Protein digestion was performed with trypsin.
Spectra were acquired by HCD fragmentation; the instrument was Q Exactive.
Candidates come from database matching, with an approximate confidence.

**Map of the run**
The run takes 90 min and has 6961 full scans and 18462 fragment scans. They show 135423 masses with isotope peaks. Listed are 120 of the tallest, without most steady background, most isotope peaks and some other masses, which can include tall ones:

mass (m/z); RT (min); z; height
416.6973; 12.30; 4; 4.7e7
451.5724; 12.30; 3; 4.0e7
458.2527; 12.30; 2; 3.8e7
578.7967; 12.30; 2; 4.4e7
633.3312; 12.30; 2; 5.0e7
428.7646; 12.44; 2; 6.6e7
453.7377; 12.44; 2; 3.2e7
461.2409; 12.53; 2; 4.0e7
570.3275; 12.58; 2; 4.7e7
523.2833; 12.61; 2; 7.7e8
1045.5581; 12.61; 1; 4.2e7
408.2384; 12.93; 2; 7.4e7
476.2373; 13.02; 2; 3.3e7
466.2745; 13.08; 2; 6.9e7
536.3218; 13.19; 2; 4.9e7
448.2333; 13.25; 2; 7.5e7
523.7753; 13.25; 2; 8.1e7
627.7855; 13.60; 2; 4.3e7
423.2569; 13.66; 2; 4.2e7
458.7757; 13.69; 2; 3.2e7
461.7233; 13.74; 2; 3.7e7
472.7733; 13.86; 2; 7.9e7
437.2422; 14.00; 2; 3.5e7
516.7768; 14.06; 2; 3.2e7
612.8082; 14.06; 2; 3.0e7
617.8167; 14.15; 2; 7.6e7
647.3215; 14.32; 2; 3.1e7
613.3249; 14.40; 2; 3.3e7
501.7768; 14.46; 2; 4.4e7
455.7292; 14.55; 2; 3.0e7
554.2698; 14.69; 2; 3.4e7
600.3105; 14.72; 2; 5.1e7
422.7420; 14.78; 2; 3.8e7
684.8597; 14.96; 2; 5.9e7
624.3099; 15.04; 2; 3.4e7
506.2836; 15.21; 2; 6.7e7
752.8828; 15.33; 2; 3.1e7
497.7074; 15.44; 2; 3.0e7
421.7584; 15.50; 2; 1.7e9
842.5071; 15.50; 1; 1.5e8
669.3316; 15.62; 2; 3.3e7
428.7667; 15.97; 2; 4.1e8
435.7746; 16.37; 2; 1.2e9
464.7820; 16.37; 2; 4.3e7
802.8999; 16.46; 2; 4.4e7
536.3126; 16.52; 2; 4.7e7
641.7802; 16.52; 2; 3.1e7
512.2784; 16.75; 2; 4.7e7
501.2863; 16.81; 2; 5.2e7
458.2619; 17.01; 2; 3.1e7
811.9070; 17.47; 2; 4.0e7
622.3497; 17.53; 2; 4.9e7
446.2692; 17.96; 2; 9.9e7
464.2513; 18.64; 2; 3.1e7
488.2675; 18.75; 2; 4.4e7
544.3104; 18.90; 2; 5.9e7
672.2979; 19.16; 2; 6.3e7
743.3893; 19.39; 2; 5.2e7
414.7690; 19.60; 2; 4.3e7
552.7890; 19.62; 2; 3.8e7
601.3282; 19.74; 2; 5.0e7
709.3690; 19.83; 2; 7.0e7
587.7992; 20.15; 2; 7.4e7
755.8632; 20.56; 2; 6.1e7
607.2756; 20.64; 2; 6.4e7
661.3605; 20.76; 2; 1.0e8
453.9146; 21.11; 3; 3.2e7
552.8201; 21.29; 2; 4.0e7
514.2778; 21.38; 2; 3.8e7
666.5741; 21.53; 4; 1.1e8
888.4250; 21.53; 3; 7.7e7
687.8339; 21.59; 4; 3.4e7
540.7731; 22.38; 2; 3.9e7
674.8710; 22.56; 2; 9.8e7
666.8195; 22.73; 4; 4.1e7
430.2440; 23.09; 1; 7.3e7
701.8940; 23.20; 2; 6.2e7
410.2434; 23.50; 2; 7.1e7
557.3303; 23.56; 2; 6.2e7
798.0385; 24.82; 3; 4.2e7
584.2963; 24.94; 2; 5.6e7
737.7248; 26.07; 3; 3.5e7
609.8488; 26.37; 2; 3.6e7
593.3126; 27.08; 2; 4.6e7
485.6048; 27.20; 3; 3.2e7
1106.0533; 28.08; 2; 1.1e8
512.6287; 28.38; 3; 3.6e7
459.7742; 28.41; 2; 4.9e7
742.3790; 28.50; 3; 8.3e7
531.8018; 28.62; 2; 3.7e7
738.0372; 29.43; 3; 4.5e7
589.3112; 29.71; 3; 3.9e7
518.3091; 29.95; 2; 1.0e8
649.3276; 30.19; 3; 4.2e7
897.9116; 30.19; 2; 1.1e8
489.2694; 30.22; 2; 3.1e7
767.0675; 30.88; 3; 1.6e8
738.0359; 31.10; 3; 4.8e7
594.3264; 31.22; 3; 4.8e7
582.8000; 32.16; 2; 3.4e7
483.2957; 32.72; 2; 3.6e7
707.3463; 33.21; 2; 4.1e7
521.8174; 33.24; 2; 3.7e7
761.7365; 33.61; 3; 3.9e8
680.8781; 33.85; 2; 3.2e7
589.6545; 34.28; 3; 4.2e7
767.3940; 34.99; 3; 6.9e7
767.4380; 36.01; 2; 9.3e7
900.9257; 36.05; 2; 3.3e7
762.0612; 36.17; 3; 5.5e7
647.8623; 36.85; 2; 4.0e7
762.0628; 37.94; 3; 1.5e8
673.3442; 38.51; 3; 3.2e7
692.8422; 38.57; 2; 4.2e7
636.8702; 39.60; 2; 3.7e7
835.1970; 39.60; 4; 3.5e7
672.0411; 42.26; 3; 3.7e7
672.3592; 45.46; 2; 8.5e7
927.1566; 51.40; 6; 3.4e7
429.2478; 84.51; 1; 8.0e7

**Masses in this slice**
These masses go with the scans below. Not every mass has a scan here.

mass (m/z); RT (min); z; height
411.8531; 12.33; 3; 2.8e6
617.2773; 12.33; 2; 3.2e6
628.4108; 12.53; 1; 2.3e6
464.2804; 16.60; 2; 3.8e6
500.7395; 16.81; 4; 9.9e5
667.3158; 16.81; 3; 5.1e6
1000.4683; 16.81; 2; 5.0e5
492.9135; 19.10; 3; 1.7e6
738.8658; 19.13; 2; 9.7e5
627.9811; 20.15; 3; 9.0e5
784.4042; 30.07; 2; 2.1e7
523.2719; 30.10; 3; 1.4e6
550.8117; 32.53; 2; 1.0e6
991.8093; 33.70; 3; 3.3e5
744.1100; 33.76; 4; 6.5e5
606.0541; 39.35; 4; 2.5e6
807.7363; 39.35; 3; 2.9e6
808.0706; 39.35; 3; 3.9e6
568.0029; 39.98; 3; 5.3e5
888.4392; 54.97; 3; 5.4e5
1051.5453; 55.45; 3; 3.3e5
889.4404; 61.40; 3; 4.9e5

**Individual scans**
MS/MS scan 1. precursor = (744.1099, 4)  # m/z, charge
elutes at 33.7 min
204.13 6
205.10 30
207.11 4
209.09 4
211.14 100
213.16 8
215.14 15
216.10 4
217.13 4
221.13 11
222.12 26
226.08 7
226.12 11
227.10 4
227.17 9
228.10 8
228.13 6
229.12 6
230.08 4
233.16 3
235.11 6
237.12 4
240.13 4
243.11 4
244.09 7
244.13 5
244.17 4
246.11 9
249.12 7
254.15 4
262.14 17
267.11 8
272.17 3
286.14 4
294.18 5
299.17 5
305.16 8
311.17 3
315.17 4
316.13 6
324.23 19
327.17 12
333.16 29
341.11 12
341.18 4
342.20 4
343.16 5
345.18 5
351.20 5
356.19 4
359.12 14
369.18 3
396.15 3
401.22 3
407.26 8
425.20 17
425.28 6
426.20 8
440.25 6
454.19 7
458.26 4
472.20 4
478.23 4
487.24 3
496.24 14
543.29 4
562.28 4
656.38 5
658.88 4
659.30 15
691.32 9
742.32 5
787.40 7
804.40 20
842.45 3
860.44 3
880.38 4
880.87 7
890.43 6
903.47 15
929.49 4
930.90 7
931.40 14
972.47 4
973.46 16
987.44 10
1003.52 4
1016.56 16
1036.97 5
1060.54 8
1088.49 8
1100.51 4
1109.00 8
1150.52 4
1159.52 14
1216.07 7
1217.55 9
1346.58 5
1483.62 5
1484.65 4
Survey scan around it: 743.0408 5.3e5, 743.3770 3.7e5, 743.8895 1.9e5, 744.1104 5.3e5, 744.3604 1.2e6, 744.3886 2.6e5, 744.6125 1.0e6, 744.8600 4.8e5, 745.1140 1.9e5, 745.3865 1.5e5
Proposed peptides:
* FGQPLITGSVLTFEHEEN(deam)GEKYAYDK (99%)
Peaks accounted for: b2 205.10 | internal-TGS-H2O 228.10 | y2-H2O 244.13 | internal-TGS 246.11 | y2 262.14 | a3 305.16 | internal-GEK 315.17 | b3-NH3 316.13 | internal-PLI 324.23 | b3 333.16 | internal-TGSV 345.18 | internal-EHE 396.15 | y3 425.20 | internal-PLIT 425.28 | y4-H2O 478.23 | y8++ 487.24 | y4 496.24 | b5 543.29 | b6 656.38 | y5 659.30 | y12++ 742.32 | y6 787.40 | y14++ 880.38 | y14++ isotope 880.87 | y15++ 930.90 | y15++ isotope 931.40 | y8 973.46 | y16++ 987.44 | y17++ 1036.97 | y9 1088.49 | y19++ 1109.00 | y20-H2O++ 1150.52 | y20++ 1159.52 | y21++ 1216.07 | y11 1346.58

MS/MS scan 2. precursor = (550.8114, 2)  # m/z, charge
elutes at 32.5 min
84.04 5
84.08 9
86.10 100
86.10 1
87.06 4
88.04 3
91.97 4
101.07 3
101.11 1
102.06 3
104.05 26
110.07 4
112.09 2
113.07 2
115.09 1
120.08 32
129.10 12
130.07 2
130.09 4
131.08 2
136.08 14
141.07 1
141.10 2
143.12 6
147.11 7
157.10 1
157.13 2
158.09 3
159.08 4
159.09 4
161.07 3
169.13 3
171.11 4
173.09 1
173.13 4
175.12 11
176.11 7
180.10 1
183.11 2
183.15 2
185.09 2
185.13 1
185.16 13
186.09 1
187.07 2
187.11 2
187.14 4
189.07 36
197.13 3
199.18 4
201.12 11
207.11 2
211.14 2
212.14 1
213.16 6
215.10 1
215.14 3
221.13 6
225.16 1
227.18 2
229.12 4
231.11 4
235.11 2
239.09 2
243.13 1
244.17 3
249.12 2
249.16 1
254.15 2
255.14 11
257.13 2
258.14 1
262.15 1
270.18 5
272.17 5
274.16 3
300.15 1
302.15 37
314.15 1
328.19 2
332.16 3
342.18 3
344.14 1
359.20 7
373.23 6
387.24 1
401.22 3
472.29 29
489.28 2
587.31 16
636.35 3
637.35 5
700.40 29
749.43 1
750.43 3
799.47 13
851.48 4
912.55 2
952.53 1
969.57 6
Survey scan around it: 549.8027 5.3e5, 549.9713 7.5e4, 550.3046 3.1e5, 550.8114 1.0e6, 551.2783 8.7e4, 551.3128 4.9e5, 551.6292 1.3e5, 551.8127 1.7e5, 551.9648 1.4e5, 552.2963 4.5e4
Proposed peptides:
* MGLVLDISPR (99%)
Peaks accounted for: L/I immonium 86.10 | D immonium 88.04 | M immonium 104.05 | R-NH3 immonium 112.09 | internal-GL-CO 143.12 | internal-SP-CO 157.10 | y1-NH3 158.09 | a2 161.07 | internal-GL 171.11 | internal-IS-CO 173.13 | y1 175.12 | internal-IS-H2O 183.11 | internal-SP 185.09 | internal-LV-CO 185.16 | b2 189.07 | internal-IS 201.12 | internal-LV 213.16 | internal-LD 229.12 | y2-NH3 255.14 | internal-GLV 270.18 | y2 272.17 | a3 274.16 | b3 302.15 | internal-VLD 328.19 | y3-NH3 342.18 | y3 359.20 | a4 373.23 | b4 401.22 | y4 472.29 | y5 587.31 | y6 700.40 | y7 799.47 | y8 912.55 | y9 969.57

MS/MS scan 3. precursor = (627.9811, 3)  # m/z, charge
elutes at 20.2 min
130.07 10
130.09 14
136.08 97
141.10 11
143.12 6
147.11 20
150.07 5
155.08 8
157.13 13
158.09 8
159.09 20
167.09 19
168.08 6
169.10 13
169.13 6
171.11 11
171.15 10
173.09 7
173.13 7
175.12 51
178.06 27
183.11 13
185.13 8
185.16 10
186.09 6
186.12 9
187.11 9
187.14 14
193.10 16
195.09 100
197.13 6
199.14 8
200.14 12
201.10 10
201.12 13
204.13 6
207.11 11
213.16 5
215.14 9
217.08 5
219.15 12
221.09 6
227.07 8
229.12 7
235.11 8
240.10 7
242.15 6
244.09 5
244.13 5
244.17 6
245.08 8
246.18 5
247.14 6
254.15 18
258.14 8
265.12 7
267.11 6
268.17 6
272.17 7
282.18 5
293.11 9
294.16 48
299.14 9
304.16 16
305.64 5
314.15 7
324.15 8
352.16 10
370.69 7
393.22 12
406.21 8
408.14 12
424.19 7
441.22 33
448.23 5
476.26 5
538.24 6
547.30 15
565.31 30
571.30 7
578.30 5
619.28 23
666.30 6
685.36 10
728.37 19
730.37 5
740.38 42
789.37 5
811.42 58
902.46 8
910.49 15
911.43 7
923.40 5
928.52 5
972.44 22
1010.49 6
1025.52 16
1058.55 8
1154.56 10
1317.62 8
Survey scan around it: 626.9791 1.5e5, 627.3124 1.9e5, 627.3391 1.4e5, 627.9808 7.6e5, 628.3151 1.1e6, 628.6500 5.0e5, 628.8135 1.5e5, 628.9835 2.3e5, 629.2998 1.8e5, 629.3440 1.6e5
Proposed peptides:
* GHVVTAYEDVALWHER (99%)
Peaks accounted for: Y immonium 136.08 | internal-VA-CO 143.12 | internal-TA-H2O 155.08 | internal-AL-CO 157.13 | y1-NH3 158.09 | W immonium 159.09 | a2 167.09 | internal-VA 171.11 | internal-VV-CO 171.15 | internal-TA 173.09 | internal-VT-CO 173.13 | y1 175.12 | internal-VT-H2O 183.11 | internal-AL 185.13 | b2 195.09 | internal-VV 199.14 | internal-VT 201.12 | internal-AY-CO 207.11 | internal-ED-CO 217.08 | internal-ED-H2O 227.07 | internal-AY 235.11 | internal-ED 245.08 | internal-YE-CO 265.12 | internal-HE 267.11 | internal-YE 293.11 | b3 294.16 | y2 304.16 | y4-NH3++ 305.64 | y4++ 314.15 | internal-WH 324.15 | y5++ 370.69 | b4 393.22 | y6++ 406.21 | internal-YED 408.14 | y3-NH3 424.19 | y3 441.22 | b5-H2O 476.26 | b6-H2O 547.30 | b6 565.31 | b7 728.37 | y5 740.38 | y6 811.42 | y7 910.49 | b9 972.44 | y8 1025.52 | y9 1154.56 | y10 1317.62

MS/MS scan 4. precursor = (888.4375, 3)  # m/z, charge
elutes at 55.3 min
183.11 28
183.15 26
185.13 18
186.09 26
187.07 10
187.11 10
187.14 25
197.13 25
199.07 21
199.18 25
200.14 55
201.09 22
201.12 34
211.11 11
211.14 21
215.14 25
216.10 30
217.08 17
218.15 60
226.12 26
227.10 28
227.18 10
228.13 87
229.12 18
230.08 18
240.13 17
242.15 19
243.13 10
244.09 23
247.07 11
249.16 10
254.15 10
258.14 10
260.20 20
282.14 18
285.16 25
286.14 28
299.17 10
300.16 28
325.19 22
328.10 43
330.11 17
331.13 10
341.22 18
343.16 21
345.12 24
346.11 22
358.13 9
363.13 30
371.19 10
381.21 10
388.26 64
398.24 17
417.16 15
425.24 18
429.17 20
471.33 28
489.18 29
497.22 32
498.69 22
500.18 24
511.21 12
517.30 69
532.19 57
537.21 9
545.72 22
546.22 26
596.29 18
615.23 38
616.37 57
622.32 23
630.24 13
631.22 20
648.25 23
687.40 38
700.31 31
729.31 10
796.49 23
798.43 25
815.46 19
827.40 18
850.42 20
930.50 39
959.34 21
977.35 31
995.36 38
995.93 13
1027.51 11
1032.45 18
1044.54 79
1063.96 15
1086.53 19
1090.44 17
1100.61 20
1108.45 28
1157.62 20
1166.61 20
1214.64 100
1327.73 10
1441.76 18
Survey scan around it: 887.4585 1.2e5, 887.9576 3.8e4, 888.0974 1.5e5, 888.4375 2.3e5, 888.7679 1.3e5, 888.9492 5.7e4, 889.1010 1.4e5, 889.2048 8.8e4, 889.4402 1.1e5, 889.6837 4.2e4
Proposed peptides:
* QSM(ox)PGMMDTILNLGLNDEAVEGLAK (90%)
Peaks accounted for: b2-NH3 199.07 | y2-H2O 200.14 | y2-NH3 201.12 | b2 216.10 | y2 218.15 | internal-GLA 242.15 | internal-EAV-H2O 282.14 | internal-NLG 285.16 | internal-VEG 286.14 | internal-EAV 300.16 | internal-ILN 341.22 | internal-LND 343.16 | b3-H2O 345.12 | b3-NH3 346.11 | b3 363.13 | internal-EGLA 371.19 | y4 388.26 | internal-LNLG 398.24 | internal-PGMM 417.16 | b5-NH3 500.18 | y5 517.30 | internal-PGMMD 532.19 | y6 616.37 | b6-H2O 630.24 | b6-NH3 631.22 | b6 648.25 | y7 687.40 | y8-H2O 798.43 | b9-H2O 977.35 | b9 995.36 | y10-H2O 1027.51 | b10-H2O 1090.44 | b10 1108.45

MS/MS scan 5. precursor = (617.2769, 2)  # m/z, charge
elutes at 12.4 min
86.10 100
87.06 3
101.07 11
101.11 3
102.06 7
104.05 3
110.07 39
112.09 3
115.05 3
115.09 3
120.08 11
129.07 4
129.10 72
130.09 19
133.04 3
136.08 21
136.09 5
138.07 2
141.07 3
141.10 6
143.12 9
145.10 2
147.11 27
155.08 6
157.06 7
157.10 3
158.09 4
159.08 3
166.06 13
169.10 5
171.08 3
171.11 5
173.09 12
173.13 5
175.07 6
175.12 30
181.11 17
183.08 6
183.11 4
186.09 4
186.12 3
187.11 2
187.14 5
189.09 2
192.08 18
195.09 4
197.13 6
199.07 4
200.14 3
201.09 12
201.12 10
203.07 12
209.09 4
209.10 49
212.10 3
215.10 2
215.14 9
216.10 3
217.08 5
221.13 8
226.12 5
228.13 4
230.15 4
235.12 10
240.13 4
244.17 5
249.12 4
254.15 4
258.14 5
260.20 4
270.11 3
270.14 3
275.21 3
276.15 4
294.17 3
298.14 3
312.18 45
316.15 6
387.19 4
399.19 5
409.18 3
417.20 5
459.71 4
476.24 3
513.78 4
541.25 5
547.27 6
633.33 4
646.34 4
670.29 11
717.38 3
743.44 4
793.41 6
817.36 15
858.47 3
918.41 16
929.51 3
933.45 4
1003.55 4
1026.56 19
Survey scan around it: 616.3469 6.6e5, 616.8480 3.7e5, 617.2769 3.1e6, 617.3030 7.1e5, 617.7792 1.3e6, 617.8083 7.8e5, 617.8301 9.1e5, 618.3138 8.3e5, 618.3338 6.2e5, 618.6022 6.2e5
Proposed peptides:
* SDITFENDHR (99%)
Peaks accounted for: L/I immonium 86.10 | N immonium 87.06 | E immonium 102.06 | H immonium 110.07 | R-NH3 immonium 112.09 | F immonium 120.08 | y1-NH3 158.09 | a2 175.07 | y1 175.12 | b2 203.07 | y2-H2O 294.17 | b3-H2O 298.14 | y2 312.18 | b3 316.15 | b4-H2O 399.19 | y6++ 409.18 | b4 417.20 | y7++ 459.71 | y4 541.25 | y5 670.29 | y6 817.36 | y7 918.41

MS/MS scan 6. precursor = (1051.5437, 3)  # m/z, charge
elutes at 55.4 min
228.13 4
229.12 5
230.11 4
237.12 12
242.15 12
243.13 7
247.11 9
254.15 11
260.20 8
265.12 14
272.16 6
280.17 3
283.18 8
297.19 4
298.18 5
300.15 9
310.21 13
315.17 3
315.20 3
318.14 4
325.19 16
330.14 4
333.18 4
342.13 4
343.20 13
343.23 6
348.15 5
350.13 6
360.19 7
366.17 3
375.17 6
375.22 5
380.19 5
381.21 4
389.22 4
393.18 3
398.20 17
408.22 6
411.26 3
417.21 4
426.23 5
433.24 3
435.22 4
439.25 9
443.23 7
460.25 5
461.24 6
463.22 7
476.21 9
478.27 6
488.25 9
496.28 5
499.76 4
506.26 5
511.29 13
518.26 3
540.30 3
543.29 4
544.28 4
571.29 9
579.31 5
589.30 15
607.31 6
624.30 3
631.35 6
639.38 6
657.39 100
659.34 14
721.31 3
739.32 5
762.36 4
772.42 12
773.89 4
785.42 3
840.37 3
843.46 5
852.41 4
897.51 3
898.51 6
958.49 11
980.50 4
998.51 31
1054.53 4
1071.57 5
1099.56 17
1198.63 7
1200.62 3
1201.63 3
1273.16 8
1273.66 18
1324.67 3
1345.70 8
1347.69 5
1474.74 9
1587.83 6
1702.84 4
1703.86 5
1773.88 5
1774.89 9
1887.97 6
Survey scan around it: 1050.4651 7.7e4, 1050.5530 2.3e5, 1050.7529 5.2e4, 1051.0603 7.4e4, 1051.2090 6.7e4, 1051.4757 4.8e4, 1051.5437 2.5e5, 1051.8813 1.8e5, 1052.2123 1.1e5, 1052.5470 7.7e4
Proposed peptides: no confident match

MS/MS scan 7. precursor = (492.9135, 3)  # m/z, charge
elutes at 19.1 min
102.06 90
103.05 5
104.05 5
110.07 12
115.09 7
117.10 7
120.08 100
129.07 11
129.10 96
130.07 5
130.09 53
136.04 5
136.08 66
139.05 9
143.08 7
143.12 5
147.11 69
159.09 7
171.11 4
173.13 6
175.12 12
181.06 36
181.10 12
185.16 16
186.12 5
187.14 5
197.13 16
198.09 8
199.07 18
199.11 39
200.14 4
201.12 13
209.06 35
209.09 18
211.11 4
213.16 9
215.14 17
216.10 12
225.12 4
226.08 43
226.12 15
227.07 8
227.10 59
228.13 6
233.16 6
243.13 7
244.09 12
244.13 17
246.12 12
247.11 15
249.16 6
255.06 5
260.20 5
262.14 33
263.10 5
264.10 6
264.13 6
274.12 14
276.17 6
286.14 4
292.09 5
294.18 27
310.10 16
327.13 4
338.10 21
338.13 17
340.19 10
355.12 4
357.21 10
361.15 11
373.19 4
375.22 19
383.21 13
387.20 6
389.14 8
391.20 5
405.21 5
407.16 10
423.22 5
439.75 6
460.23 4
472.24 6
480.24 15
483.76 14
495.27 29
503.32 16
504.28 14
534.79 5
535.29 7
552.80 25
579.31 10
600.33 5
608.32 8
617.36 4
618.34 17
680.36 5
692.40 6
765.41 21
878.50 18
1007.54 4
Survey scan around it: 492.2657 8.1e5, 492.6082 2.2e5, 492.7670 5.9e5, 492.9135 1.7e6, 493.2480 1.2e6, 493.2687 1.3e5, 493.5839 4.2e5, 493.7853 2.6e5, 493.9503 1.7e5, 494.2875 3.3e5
Proposed peptides:
* ENEPELFDKIDK (99%)
Peaks accounted for: a1 102.06 | F immonium 120.08 | y1-H2O 129.10 | y1-NH3 130.09 | y1 147.11 | internal-EP-CO 199.11 | internal-EP-H2O 209.09 | internal-EL-CO 215.14 | a2 216.10 | internal-EL-H2O 225.12 | b2-H2O 226.08 | b2-NH3 227.07 | internal-EP 227.10 | internal-EL 243.13 | b2 244.09 | y2-H2O 244.13 | y2 262.14 | internal-FD 263.10 | internal-PEL 340.19 | b3-H2O 355.12 | y3-H2O 357.21 | y3 375.22 | y6++ 383.21 | internal-FDK 391.20 | y7++ 439.75 | internal-DKID 472.24 | y8-H2O++ 495.27 | y4 503.32 | internal-LFDK 504.28 | y9++ 552.80 | y5-H2O 600.33 | y10-H2O++ 608.32 | y5 618.34 | y6 765.41 | y7 878.50 | y8 1007.54

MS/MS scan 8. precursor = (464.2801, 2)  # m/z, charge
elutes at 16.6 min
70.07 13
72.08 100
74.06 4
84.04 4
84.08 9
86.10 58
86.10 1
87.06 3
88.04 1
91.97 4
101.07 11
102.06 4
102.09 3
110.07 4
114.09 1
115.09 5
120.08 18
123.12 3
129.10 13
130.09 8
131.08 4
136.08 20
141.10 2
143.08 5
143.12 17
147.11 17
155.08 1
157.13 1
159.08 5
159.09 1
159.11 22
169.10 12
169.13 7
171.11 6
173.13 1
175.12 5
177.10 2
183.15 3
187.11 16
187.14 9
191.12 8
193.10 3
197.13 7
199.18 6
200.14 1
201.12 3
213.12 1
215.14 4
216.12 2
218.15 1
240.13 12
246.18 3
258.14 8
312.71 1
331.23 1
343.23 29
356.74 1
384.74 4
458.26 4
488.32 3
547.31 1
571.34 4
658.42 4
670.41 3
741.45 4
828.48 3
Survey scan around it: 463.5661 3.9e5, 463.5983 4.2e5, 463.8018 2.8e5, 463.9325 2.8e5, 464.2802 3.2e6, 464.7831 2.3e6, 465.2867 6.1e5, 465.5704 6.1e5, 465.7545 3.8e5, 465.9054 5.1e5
Proposed peptides:
* VSAVLDPVK (75%)
* VSAVIDPVK (25%)
The sequence fits with Ile and with Leu.
Fragments explained for the leading candidate: P immonium 70.07 | V immonium 72.08 | K-NH3 immonium 84.08 | L/I immonium 86.10 | D immonium 88.04 | y1-H2O 129.10 | y1-NH3 130.09 | internal-SA-CO 131.08 | internal-AV-CO 143.12 | y1 147.11 | internal-SA 159.08 | a2 159.11 | b2-H2O 169.10 | internal-PV-CO 169.13 | internal-AV 171.11 | b2 187.11 | internal-PV 197.13 | b3-H2O 240.13 | y2 246.18 | b3 258.14 | y3 343.23 | y4 458.26 | y5 571.34 | y6 670.41 | y7 741.45 | y8 828.48

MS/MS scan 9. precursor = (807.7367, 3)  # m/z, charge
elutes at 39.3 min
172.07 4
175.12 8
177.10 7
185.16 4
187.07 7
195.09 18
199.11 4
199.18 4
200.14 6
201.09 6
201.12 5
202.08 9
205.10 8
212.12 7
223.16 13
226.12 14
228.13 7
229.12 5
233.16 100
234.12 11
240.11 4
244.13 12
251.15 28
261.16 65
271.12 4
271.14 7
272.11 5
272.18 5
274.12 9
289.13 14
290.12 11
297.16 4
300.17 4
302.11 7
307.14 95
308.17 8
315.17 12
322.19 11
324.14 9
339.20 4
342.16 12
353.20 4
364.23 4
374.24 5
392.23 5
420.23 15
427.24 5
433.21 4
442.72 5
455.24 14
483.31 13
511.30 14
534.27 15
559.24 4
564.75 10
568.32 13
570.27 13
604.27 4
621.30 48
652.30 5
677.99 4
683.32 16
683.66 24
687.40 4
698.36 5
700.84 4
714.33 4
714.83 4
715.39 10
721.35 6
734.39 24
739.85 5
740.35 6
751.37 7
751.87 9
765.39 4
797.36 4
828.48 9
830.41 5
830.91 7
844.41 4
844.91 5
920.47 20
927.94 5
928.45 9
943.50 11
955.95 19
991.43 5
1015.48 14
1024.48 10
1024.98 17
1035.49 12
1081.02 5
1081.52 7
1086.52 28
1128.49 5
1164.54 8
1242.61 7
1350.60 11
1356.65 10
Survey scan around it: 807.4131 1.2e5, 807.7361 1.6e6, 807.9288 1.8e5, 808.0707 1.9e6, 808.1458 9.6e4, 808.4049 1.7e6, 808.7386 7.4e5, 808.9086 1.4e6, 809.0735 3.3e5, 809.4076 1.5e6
Proposed peptides:
* FIIHGFIDKGEEDWLSNIC(cam)K (99%)
Peaks accounted for: internal-GF-CO 177.10 | internal-GE 187.07 | internal-HG 195.09 | internal-NI-CO 200.14 | internal-LS 201.12 | internal-SN 202.08 | internal-GF 205.10 | internal-IH-CO 223.16 | internal-NI 228.13 | internal-ID 229.12 | a2 233.16 | internal-DK 244.13 | internal-IH 251.15 | b2 261.16 | internal-WL-CO 272.18 | internal-IC(cam) 274.12 | y2-H2O 289.13 | y2-NH3 290.12 | internal-KGE-H2O 297.16 | internal-WL 300.17 | internal-DW 302.11 | y2 307.14 | internal-IHG 308.17 | internal-KGE 315.17 | internal-HGF 342.16 | internal-IIH 364.23 | b3 374.24 | y3 420.23 | internal-GFID 433.21 | internal-IHGF 455.24 | a4 483.31 | b4 511.30 | y4 534.27 | b5 568.32 | y5-NH3 604.27 | y5 621.30 | a6 687.40 | b6 715.39 | y6 734.39 | y12++ 739.85 | y12++ isotope 740.35 | b13++ 751.37 | b13++ isotope 751.87 | y13++ 797.36 | b7 828.48 | b14++ 844.41 | y14-H2O++ 844.91 | y7 920.47 | b8 943.50 | y16++ 955.95 | y17-H2O++ 1015.48 | y17++ 1024.48 | y17++ isotope 1024.98 | y8 1035.49 | y18++ 1081.02 | y18++ isotope 1081.52 | y9 1164.54 | y11 1350.60

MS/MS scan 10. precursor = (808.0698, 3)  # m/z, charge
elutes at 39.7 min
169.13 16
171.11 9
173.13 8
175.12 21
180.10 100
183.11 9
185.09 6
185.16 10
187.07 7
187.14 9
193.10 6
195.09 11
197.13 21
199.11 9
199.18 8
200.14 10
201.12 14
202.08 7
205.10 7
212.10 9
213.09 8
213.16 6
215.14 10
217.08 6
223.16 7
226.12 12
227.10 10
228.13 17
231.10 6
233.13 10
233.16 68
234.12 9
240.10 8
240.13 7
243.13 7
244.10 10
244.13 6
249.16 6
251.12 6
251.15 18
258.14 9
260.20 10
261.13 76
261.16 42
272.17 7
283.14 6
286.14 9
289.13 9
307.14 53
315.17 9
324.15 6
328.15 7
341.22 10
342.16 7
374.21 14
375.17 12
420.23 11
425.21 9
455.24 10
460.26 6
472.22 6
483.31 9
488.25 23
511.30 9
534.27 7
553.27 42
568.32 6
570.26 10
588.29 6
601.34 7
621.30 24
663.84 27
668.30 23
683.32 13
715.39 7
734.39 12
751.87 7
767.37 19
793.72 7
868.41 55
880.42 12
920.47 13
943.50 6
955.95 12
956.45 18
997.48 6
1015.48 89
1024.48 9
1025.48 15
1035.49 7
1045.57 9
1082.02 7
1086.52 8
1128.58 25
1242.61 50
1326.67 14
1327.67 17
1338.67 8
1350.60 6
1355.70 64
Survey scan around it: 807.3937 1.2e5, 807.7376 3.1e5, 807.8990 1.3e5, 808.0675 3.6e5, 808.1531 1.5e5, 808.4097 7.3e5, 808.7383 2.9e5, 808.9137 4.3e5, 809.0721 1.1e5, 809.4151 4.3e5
Proposed peptides:
* FIIHGFIDKGEEDWLSNIC(cam)K as its M+1 isotope (99%)
Peaks accounted for: a2 233.16 | b2 261.16 | y2-H2O 289.13 | y2 307.14 | internal-KGE 315.17 | internal-HGF 342.16 | y3 420.23 | internal-IHGF 455.24 | a4 483.31 | b4 511.30 | y4 534.27 | b5 568.32 | y5 621.30 | b6 715.39 | y6 734.39 | y7 920.47 | b8 943.50 | y16++ 955.95 | y16++ isotope 956.45 | y17-H2O++ 1015.48 | y17++ 1024.48 | y8 1035.49 | y11 1350.60

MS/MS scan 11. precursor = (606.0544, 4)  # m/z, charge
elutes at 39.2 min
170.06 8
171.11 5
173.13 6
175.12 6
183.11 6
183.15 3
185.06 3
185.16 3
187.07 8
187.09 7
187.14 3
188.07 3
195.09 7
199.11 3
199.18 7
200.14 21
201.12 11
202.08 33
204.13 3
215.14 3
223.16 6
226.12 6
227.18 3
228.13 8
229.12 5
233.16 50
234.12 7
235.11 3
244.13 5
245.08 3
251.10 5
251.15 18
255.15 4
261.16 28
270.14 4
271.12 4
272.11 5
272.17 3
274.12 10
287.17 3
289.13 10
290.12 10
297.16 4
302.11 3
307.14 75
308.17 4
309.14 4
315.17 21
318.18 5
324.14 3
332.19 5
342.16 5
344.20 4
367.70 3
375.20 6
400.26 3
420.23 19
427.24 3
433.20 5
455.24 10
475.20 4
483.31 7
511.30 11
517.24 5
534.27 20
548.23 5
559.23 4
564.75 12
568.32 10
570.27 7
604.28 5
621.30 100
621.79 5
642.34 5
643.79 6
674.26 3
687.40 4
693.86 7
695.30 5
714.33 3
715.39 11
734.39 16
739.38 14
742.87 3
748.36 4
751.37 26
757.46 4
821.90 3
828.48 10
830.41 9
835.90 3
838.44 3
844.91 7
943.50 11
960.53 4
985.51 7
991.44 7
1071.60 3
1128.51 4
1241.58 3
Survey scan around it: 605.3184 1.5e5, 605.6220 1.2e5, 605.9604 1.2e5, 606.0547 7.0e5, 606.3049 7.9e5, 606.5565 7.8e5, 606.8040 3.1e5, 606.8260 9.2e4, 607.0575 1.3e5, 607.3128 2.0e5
Same neutral mass as scan 9, in a different charge state and at about the same time. Recurring here: scan 9's b7, b8, b13++, y2, y3, y4, y5 and y6.
Proposed peptides:
* FIIHGFIDKGEEDWLSNIC(cam)K (99%)
Peaks accounted for: internal-LS-CO 173.13 | internal-LS-H2O 183.11 | internal-GE 187.07 | internal-HG 195.09 | internal-II-CO 199.18 | internal-NI-CO 200.14 | internal-LS 201.12 | internal-SN 202.08 | internal-IH-CO 223.16 | internal-II 227.18 | internal-NI 228.13 | internal-ID 229.12 | a2 233.16 | internal-DK 244.13 | internal-ED 245.08 | internal-IH 251.15 | b2 261.16 | internal-IC(cam) 274.12 | y2-H2O 289.13 | y2-NH3 290.12 | internal-KGE-H2O 297.16 | internal-DW 302.11 | y2 307.14 | internal-IHG 308.17 | internal-KGE 315.17 | internal-GFI 318.18 | internal-HGF 342.16 | y6++ 367.70 | y3 420.23 | internal-GFID 433.20 | internal-IHGF 455.24 | internal-SNIC(cam) 475.20 | a4 483.31 | b4 511.30 | y4-NH3 517.24 | y4 534.27 | b5 568.32 | y5-NH3 604.28 | y5 621.30 | a6 687.40 | b12++ 693.86 | b6 715.39 | y6 734.39 | b13++ 751.37 | b7 828.48 | b14-NH3++ 835.90 | b8 943.50 | b9 1071.60

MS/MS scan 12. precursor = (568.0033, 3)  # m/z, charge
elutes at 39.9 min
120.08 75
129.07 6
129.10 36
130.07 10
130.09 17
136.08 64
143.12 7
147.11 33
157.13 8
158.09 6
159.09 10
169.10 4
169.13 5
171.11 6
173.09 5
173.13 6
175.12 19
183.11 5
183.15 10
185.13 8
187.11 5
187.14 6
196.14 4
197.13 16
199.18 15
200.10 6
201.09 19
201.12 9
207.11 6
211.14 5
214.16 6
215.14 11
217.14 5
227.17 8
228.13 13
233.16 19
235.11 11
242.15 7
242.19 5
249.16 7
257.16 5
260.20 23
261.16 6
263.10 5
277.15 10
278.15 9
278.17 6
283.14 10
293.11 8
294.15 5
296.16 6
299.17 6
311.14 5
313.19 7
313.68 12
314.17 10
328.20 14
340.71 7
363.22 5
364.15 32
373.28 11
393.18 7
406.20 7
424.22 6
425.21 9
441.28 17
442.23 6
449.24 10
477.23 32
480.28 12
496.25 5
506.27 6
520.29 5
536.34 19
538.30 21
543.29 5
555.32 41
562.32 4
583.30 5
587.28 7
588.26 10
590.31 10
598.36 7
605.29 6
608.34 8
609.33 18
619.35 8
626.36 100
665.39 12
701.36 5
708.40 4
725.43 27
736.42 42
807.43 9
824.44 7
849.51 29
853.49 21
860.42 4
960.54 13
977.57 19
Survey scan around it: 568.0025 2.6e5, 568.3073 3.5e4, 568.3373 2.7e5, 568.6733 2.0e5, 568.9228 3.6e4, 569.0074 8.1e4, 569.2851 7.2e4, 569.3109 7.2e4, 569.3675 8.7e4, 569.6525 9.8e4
Proposed peptides:
* KGAALNAVQIAEYLIK (99%)
Peaks accounted for: b3-H2O++ 120.08 | internal-GA 129.07 | y1-H2O 129.10 | y1-NH3 130.09 | Y immonium 136.08 | internal-AV-CO 143.12 | y1 147.11 | internal-AL-CO 157.13 | b2-NH3 169.10 | internal-AV 171.11 | internal-AE-CO 173.09 | internal-AL 185.13 | y3++ 187.14 | internal-LI-CO 199.18 | internal-GAA 200.10 | internal-AE 201.09 | internal-QI-CO 214.16 | internal-LI 227.17 | internal-LN 228.13 | internal-QI 242.15 | y2-H2O 242.19 | internal-YL-CO 249.16 | b3 257.16 | y2 260.20 | internal-YL 277.15 | b6++ 278.17 | internal-EY 293.11 | internal-IAE-H2O 296.16 | internal-ALN 299.17 | internal-QIA 313.19 | b7++ 313.68 | internal-IAE 314.17 | b4 328.20 | b8++ 363.22 | internal-AEY 364.15 | y3 373.28 | internal-EYL 406.20 | b5 441.28 | internal-QIAE 442.23 | internal-IAEY 477.23 | y8-H2O++ 480.28 | y4 536.34 | b6-NH3 538.30 | b6 555.32 | p-NH3+++ 562.32 | a7 598.36 | b7-NH3 609.33 | b7 626.36 | y5 665.39 | b8-NH3 708.40 | b8 725.43 | y6 736.42 | y7 849.51 | b9 853.49 | y8-NH3 960.54 | y8 977.57

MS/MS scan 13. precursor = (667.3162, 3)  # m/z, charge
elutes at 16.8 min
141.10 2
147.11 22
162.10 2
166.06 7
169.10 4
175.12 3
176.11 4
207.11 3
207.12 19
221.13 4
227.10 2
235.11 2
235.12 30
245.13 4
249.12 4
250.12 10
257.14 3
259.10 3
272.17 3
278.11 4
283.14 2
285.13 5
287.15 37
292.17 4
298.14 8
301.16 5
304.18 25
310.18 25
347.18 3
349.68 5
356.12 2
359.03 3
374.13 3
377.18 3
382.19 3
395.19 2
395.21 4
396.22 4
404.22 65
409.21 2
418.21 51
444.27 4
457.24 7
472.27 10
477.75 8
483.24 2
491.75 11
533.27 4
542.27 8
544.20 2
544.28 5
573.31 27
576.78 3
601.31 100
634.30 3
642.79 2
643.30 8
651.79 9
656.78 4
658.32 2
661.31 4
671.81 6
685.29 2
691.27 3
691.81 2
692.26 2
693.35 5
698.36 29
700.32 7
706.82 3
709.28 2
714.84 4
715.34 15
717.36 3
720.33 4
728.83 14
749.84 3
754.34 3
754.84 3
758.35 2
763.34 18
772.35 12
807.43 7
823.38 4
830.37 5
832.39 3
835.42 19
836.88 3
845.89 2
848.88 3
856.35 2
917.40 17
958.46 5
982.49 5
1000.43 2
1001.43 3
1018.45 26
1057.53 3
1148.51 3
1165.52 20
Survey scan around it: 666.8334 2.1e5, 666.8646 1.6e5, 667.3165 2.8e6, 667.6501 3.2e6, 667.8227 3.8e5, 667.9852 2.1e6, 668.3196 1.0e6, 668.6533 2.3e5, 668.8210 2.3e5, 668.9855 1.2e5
Proposed peptides:
* FRPAEPHFTSDGNSFYK (99%)
Peaks accounted for: internal-PA-CO 141.10 | y1 147.11 | internal-PA 169.10 | internal-SF-CO 207.11 | internal-PH-CO 207.12 | internal-FT-CO 221.13 | internal-EP 227.10 | internal-SF 235.11 | internal-PH 235.12 | internal-FT 249.12 | internal-HF-CO 257.14 | internal-GNS 259.10 | internal-HF 285.13 | b2-NH3 287.15 | y2-H2O 292.17 | internal-PAE 298.14 | b5++ 301.16 | b2 304.18 | y2 310.18 | b6++ 349.68 | internal-SDGN 374.13 | internal-PHF 382.19 | internal-PAEP 395.19 | b7-H2O++ 409.21 | b7++ 418.21 | a4 444.27 | y3 457.24 | b4 472.27 | b8-NH3++ 483.24 | b8++ 491.75 | b9-H2O++ 533.27 | b9++ 542.27 | y4 544.28 | a5 573.31 | b10-H2O++ 576.78 | b5 601.31 | b11-H2O++ 634.30 | y11-H2O++ 642.79 | b11++ 643.30 | y11++ 651.79 | y5 658.32 | p-H2O+++ 661.31 | b12++ 671.81 | internal-PHFTSD 685.29 | b6 698.36 | y12++ 700.32 | y6 715.34 | b13++ 728.83 | b14-H2O++ 763.34 | b14++ 772.35 | a7 807.43 | y7 830.37 | b7 835.42 | b15-H2O++ 836.88 | b15++ 845.89 | y15++ 848.88 | y8 917.40 | b8 982.49 | y9-H2O 1000.43 | y9-H2O isotope 1001.43 | y9 1018.45 | y10 1165.52

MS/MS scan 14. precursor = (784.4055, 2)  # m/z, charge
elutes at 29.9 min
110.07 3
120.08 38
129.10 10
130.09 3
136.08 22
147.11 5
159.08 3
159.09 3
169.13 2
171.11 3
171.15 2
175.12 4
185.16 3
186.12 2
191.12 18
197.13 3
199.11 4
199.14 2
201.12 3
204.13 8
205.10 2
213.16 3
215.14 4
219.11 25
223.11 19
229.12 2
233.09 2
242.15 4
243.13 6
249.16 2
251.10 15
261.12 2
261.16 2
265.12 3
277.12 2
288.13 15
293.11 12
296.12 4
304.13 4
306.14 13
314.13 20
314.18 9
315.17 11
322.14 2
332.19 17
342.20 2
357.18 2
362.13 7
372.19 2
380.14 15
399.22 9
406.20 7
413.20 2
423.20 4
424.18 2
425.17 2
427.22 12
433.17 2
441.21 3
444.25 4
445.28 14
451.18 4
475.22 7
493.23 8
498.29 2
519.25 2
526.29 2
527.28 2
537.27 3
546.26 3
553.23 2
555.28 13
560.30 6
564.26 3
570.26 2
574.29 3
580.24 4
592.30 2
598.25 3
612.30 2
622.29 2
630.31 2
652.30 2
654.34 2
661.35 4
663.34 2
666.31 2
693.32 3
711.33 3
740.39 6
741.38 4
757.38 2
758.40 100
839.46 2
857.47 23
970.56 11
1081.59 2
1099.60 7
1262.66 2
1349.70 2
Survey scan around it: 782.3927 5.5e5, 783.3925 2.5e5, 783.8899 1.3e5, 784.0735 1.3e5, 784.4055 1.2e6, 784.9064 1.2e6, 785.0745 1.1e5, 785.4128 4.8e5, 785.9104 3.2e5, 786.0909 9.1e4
Proposed peptides:
* FASYELVPTDIQGK (99%)
Peaks accounted for: F immonium 120.08 | y1-H2O 129.10 | y1-NH3 130.09 | Y immonium 136.08 | y1 147.11 | internal-AS 159.08 | internal-VP-CO 169.13 | internal-PT-CO 171.11 | internal-LV-CO 185.16 | y2-H2O 186.12 | a2 191.12 | internal-VP 197.13 | internal-PT 199.11 | internal-DI-CO 201.12 | y2 204.13 | internal-LV 213.16 | internal-EL-CO 215.14 | b2 219.11 | internal-SY-CO 223.11 | internal-DI 229.12 | internal-SY-H2O 233.09 | internal-IQ 242.15 | internal-EL 243.13 | internal-SY 251.10 | internal-YE-CO 265.12 | b3-H2O 288.13 | internal-YE 293.11 | internal-PTD-H2O 296.12 | internal-ASY-H2O 304.13 | b3 306.14 | internal-PTD 314.13 | y3-H2O 314.18 | y3-NH3 315.17 | internal-ASY 322.14 | y3 332.19 | internal-ELV 342.20 | internal-DIQ 357.18 | internal-SYE-H2O 362.13 | internal-SYE 380.14 | internal-YEL 406.20 | internal-VPTD 413.20 | internal-PTDI 427.22 | y4 445.28 | internal-ASYE 451.18 | internal-SYEL 493.23 | internal-PTDIQ 555.28 | y5 560.30 | a5 570.26 | b5-H2O 580.24 | b5 598.25 | internal-PTDIQG 612.30 | y6 661.35 | b6-H2O 693.32 | b6 711.33 | y7-H2O 740.39 | y7-NH3 741.38 | y7 758.40 | y8-H2O 839.46 | y8 857.47 | y9 970.56 | y10-H2O 1081.59 | y10 1099.60 | y11 1262.66 | y12 1349.70

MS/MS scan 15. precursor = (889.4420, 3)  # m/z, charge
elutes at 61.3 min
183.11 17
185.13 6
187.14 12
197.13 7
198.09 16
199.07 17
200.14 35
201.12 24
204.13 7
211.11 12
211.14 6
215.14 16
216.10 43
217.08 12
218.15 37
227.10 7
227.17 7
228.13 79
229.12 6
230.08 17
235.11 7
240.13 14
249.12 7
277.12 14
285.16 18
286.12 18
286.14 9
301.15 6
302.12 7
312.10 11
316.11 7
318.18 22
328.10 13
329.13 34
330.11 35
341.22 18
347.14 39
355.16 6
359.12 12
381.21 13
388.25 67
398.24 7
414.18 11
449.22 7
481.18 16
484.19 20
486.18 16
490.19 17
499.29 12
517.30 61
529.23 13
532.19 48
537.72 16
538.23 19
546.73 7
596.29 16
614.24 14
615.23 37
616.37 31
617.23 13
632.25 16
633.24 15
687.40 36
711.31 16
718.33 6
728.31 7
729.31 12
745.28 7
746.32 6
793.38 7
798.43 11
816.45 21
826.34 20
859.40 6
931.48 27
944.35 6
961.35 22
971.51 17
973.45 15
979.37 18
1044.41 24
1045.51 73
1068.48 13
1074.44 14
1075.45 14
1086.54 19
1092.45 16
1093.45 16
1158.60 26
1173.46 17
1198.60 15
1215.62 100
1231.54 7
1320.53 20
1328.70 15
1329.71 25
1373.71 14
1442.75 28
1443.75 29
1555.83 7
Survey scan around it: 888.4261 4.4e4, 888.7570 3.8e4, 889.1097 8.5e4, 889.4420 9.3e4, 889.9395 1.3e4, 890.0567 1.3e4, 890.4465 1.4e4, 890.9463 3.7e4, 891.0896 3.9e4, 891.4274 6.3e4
Proposed peptides:
* QSMPGMM(ox)DTILNLGLNDEAVEGLAK as its M+3 isotope (90%)
Peaks accounted for: internal-LA 185.13 | internal-TI-CO 187.14 | internal-TI-H2O 197.13 | b2-H2O 198.09 | b2-NH3 199.07 | y2-H2O 200.14 | y2-NH3 201.12 | internal-VE-H2O 211.11 | internal-TI 215.14 | b2 216.10 | internal-DT 217.08 | y2 218.15 | internal-IL 227.17 | internal-LN 228.13 | internal-VE 229.12 | internal-ND 230.08 | internal-NLG 285.16 | internal-MPG 286.12 | internal-VEG 286.14 | internal-DEA 316.11 | b3-H2O 329.13 | b3-NH3 330.11 | internal-ILN 341.22 | b3 347.14 | internal-NDE 359.12 | y4 388.25 | internal-LNLG 398.24 | b5-NH3 484.19 | y5-H2O 499.29 | y5 517.30 | b6-H2O 614.24 | b6-NH3 615.23 | y6 616.37 | b6 632.25 | y7 687.40 | y8-H2O 798.43 | y8 816.45 | y9 931.48 | y10 1045.51 | y11 1158.60 | y12-NH3 1198.60 | y12 1215.62 | y13 1328.70 | y14 1442.75 | y14 isotope 1443.75 | y15 1555.83

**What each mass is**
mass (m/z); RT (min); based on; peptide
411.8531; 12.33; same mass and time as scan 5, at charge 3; SDITFENDHR
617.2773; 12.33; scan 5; SDITFENDHR
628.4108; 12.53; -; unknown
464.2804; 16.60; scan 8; VSAVLDPVK (I or L uncertain)
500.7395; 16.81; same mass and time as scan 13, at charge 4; FRPAEPHFTSDGNSFYK
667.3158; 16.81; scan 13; FRPAEPHFTSDGNSFYK
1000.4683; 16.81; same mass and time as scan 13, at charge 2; FRPAEPHFTSDGNSFYK
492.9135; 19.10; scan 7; ENEPELFDKIDK
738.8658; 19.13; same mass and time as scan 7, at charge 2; ENEPELFDKIDK
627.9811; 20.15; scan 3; GHVVTAYEDVALWHER
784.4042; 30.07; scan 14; FASYELVPTDIQGK
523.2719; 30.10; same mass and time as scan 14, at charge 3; FASYELVPTDIQGK
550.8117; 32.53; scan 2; MGLVLDISPR
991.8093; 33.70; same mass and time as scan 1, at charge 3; FGQPLITGSVLTFEHEEN(deam)GEKYAYDK
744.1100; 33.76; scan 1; FGQPLITGSVLTFEHEEN(deam)GEKYAYDK
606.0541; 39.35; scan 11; FIIHGFIDKGEEDWLSNIC(cam)K
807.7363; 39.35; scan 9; FIIHGFIDKGEEDWLSNIC(cam)K
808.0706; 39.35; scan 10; FIIHGFIDKGEEDWLSNIC(cam)K as its M+1 isotope
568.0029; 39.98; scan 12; KGAALNAVQIAEYLIK
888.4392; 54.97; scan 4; QSM(ox)PGMMDTILNLGLNDEAVEGLAK
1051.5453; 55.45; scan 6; unknown
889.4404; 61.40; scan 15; QSMPGMM(ox)DTILNLGLNDEAVEGLAK as its M+3 isotope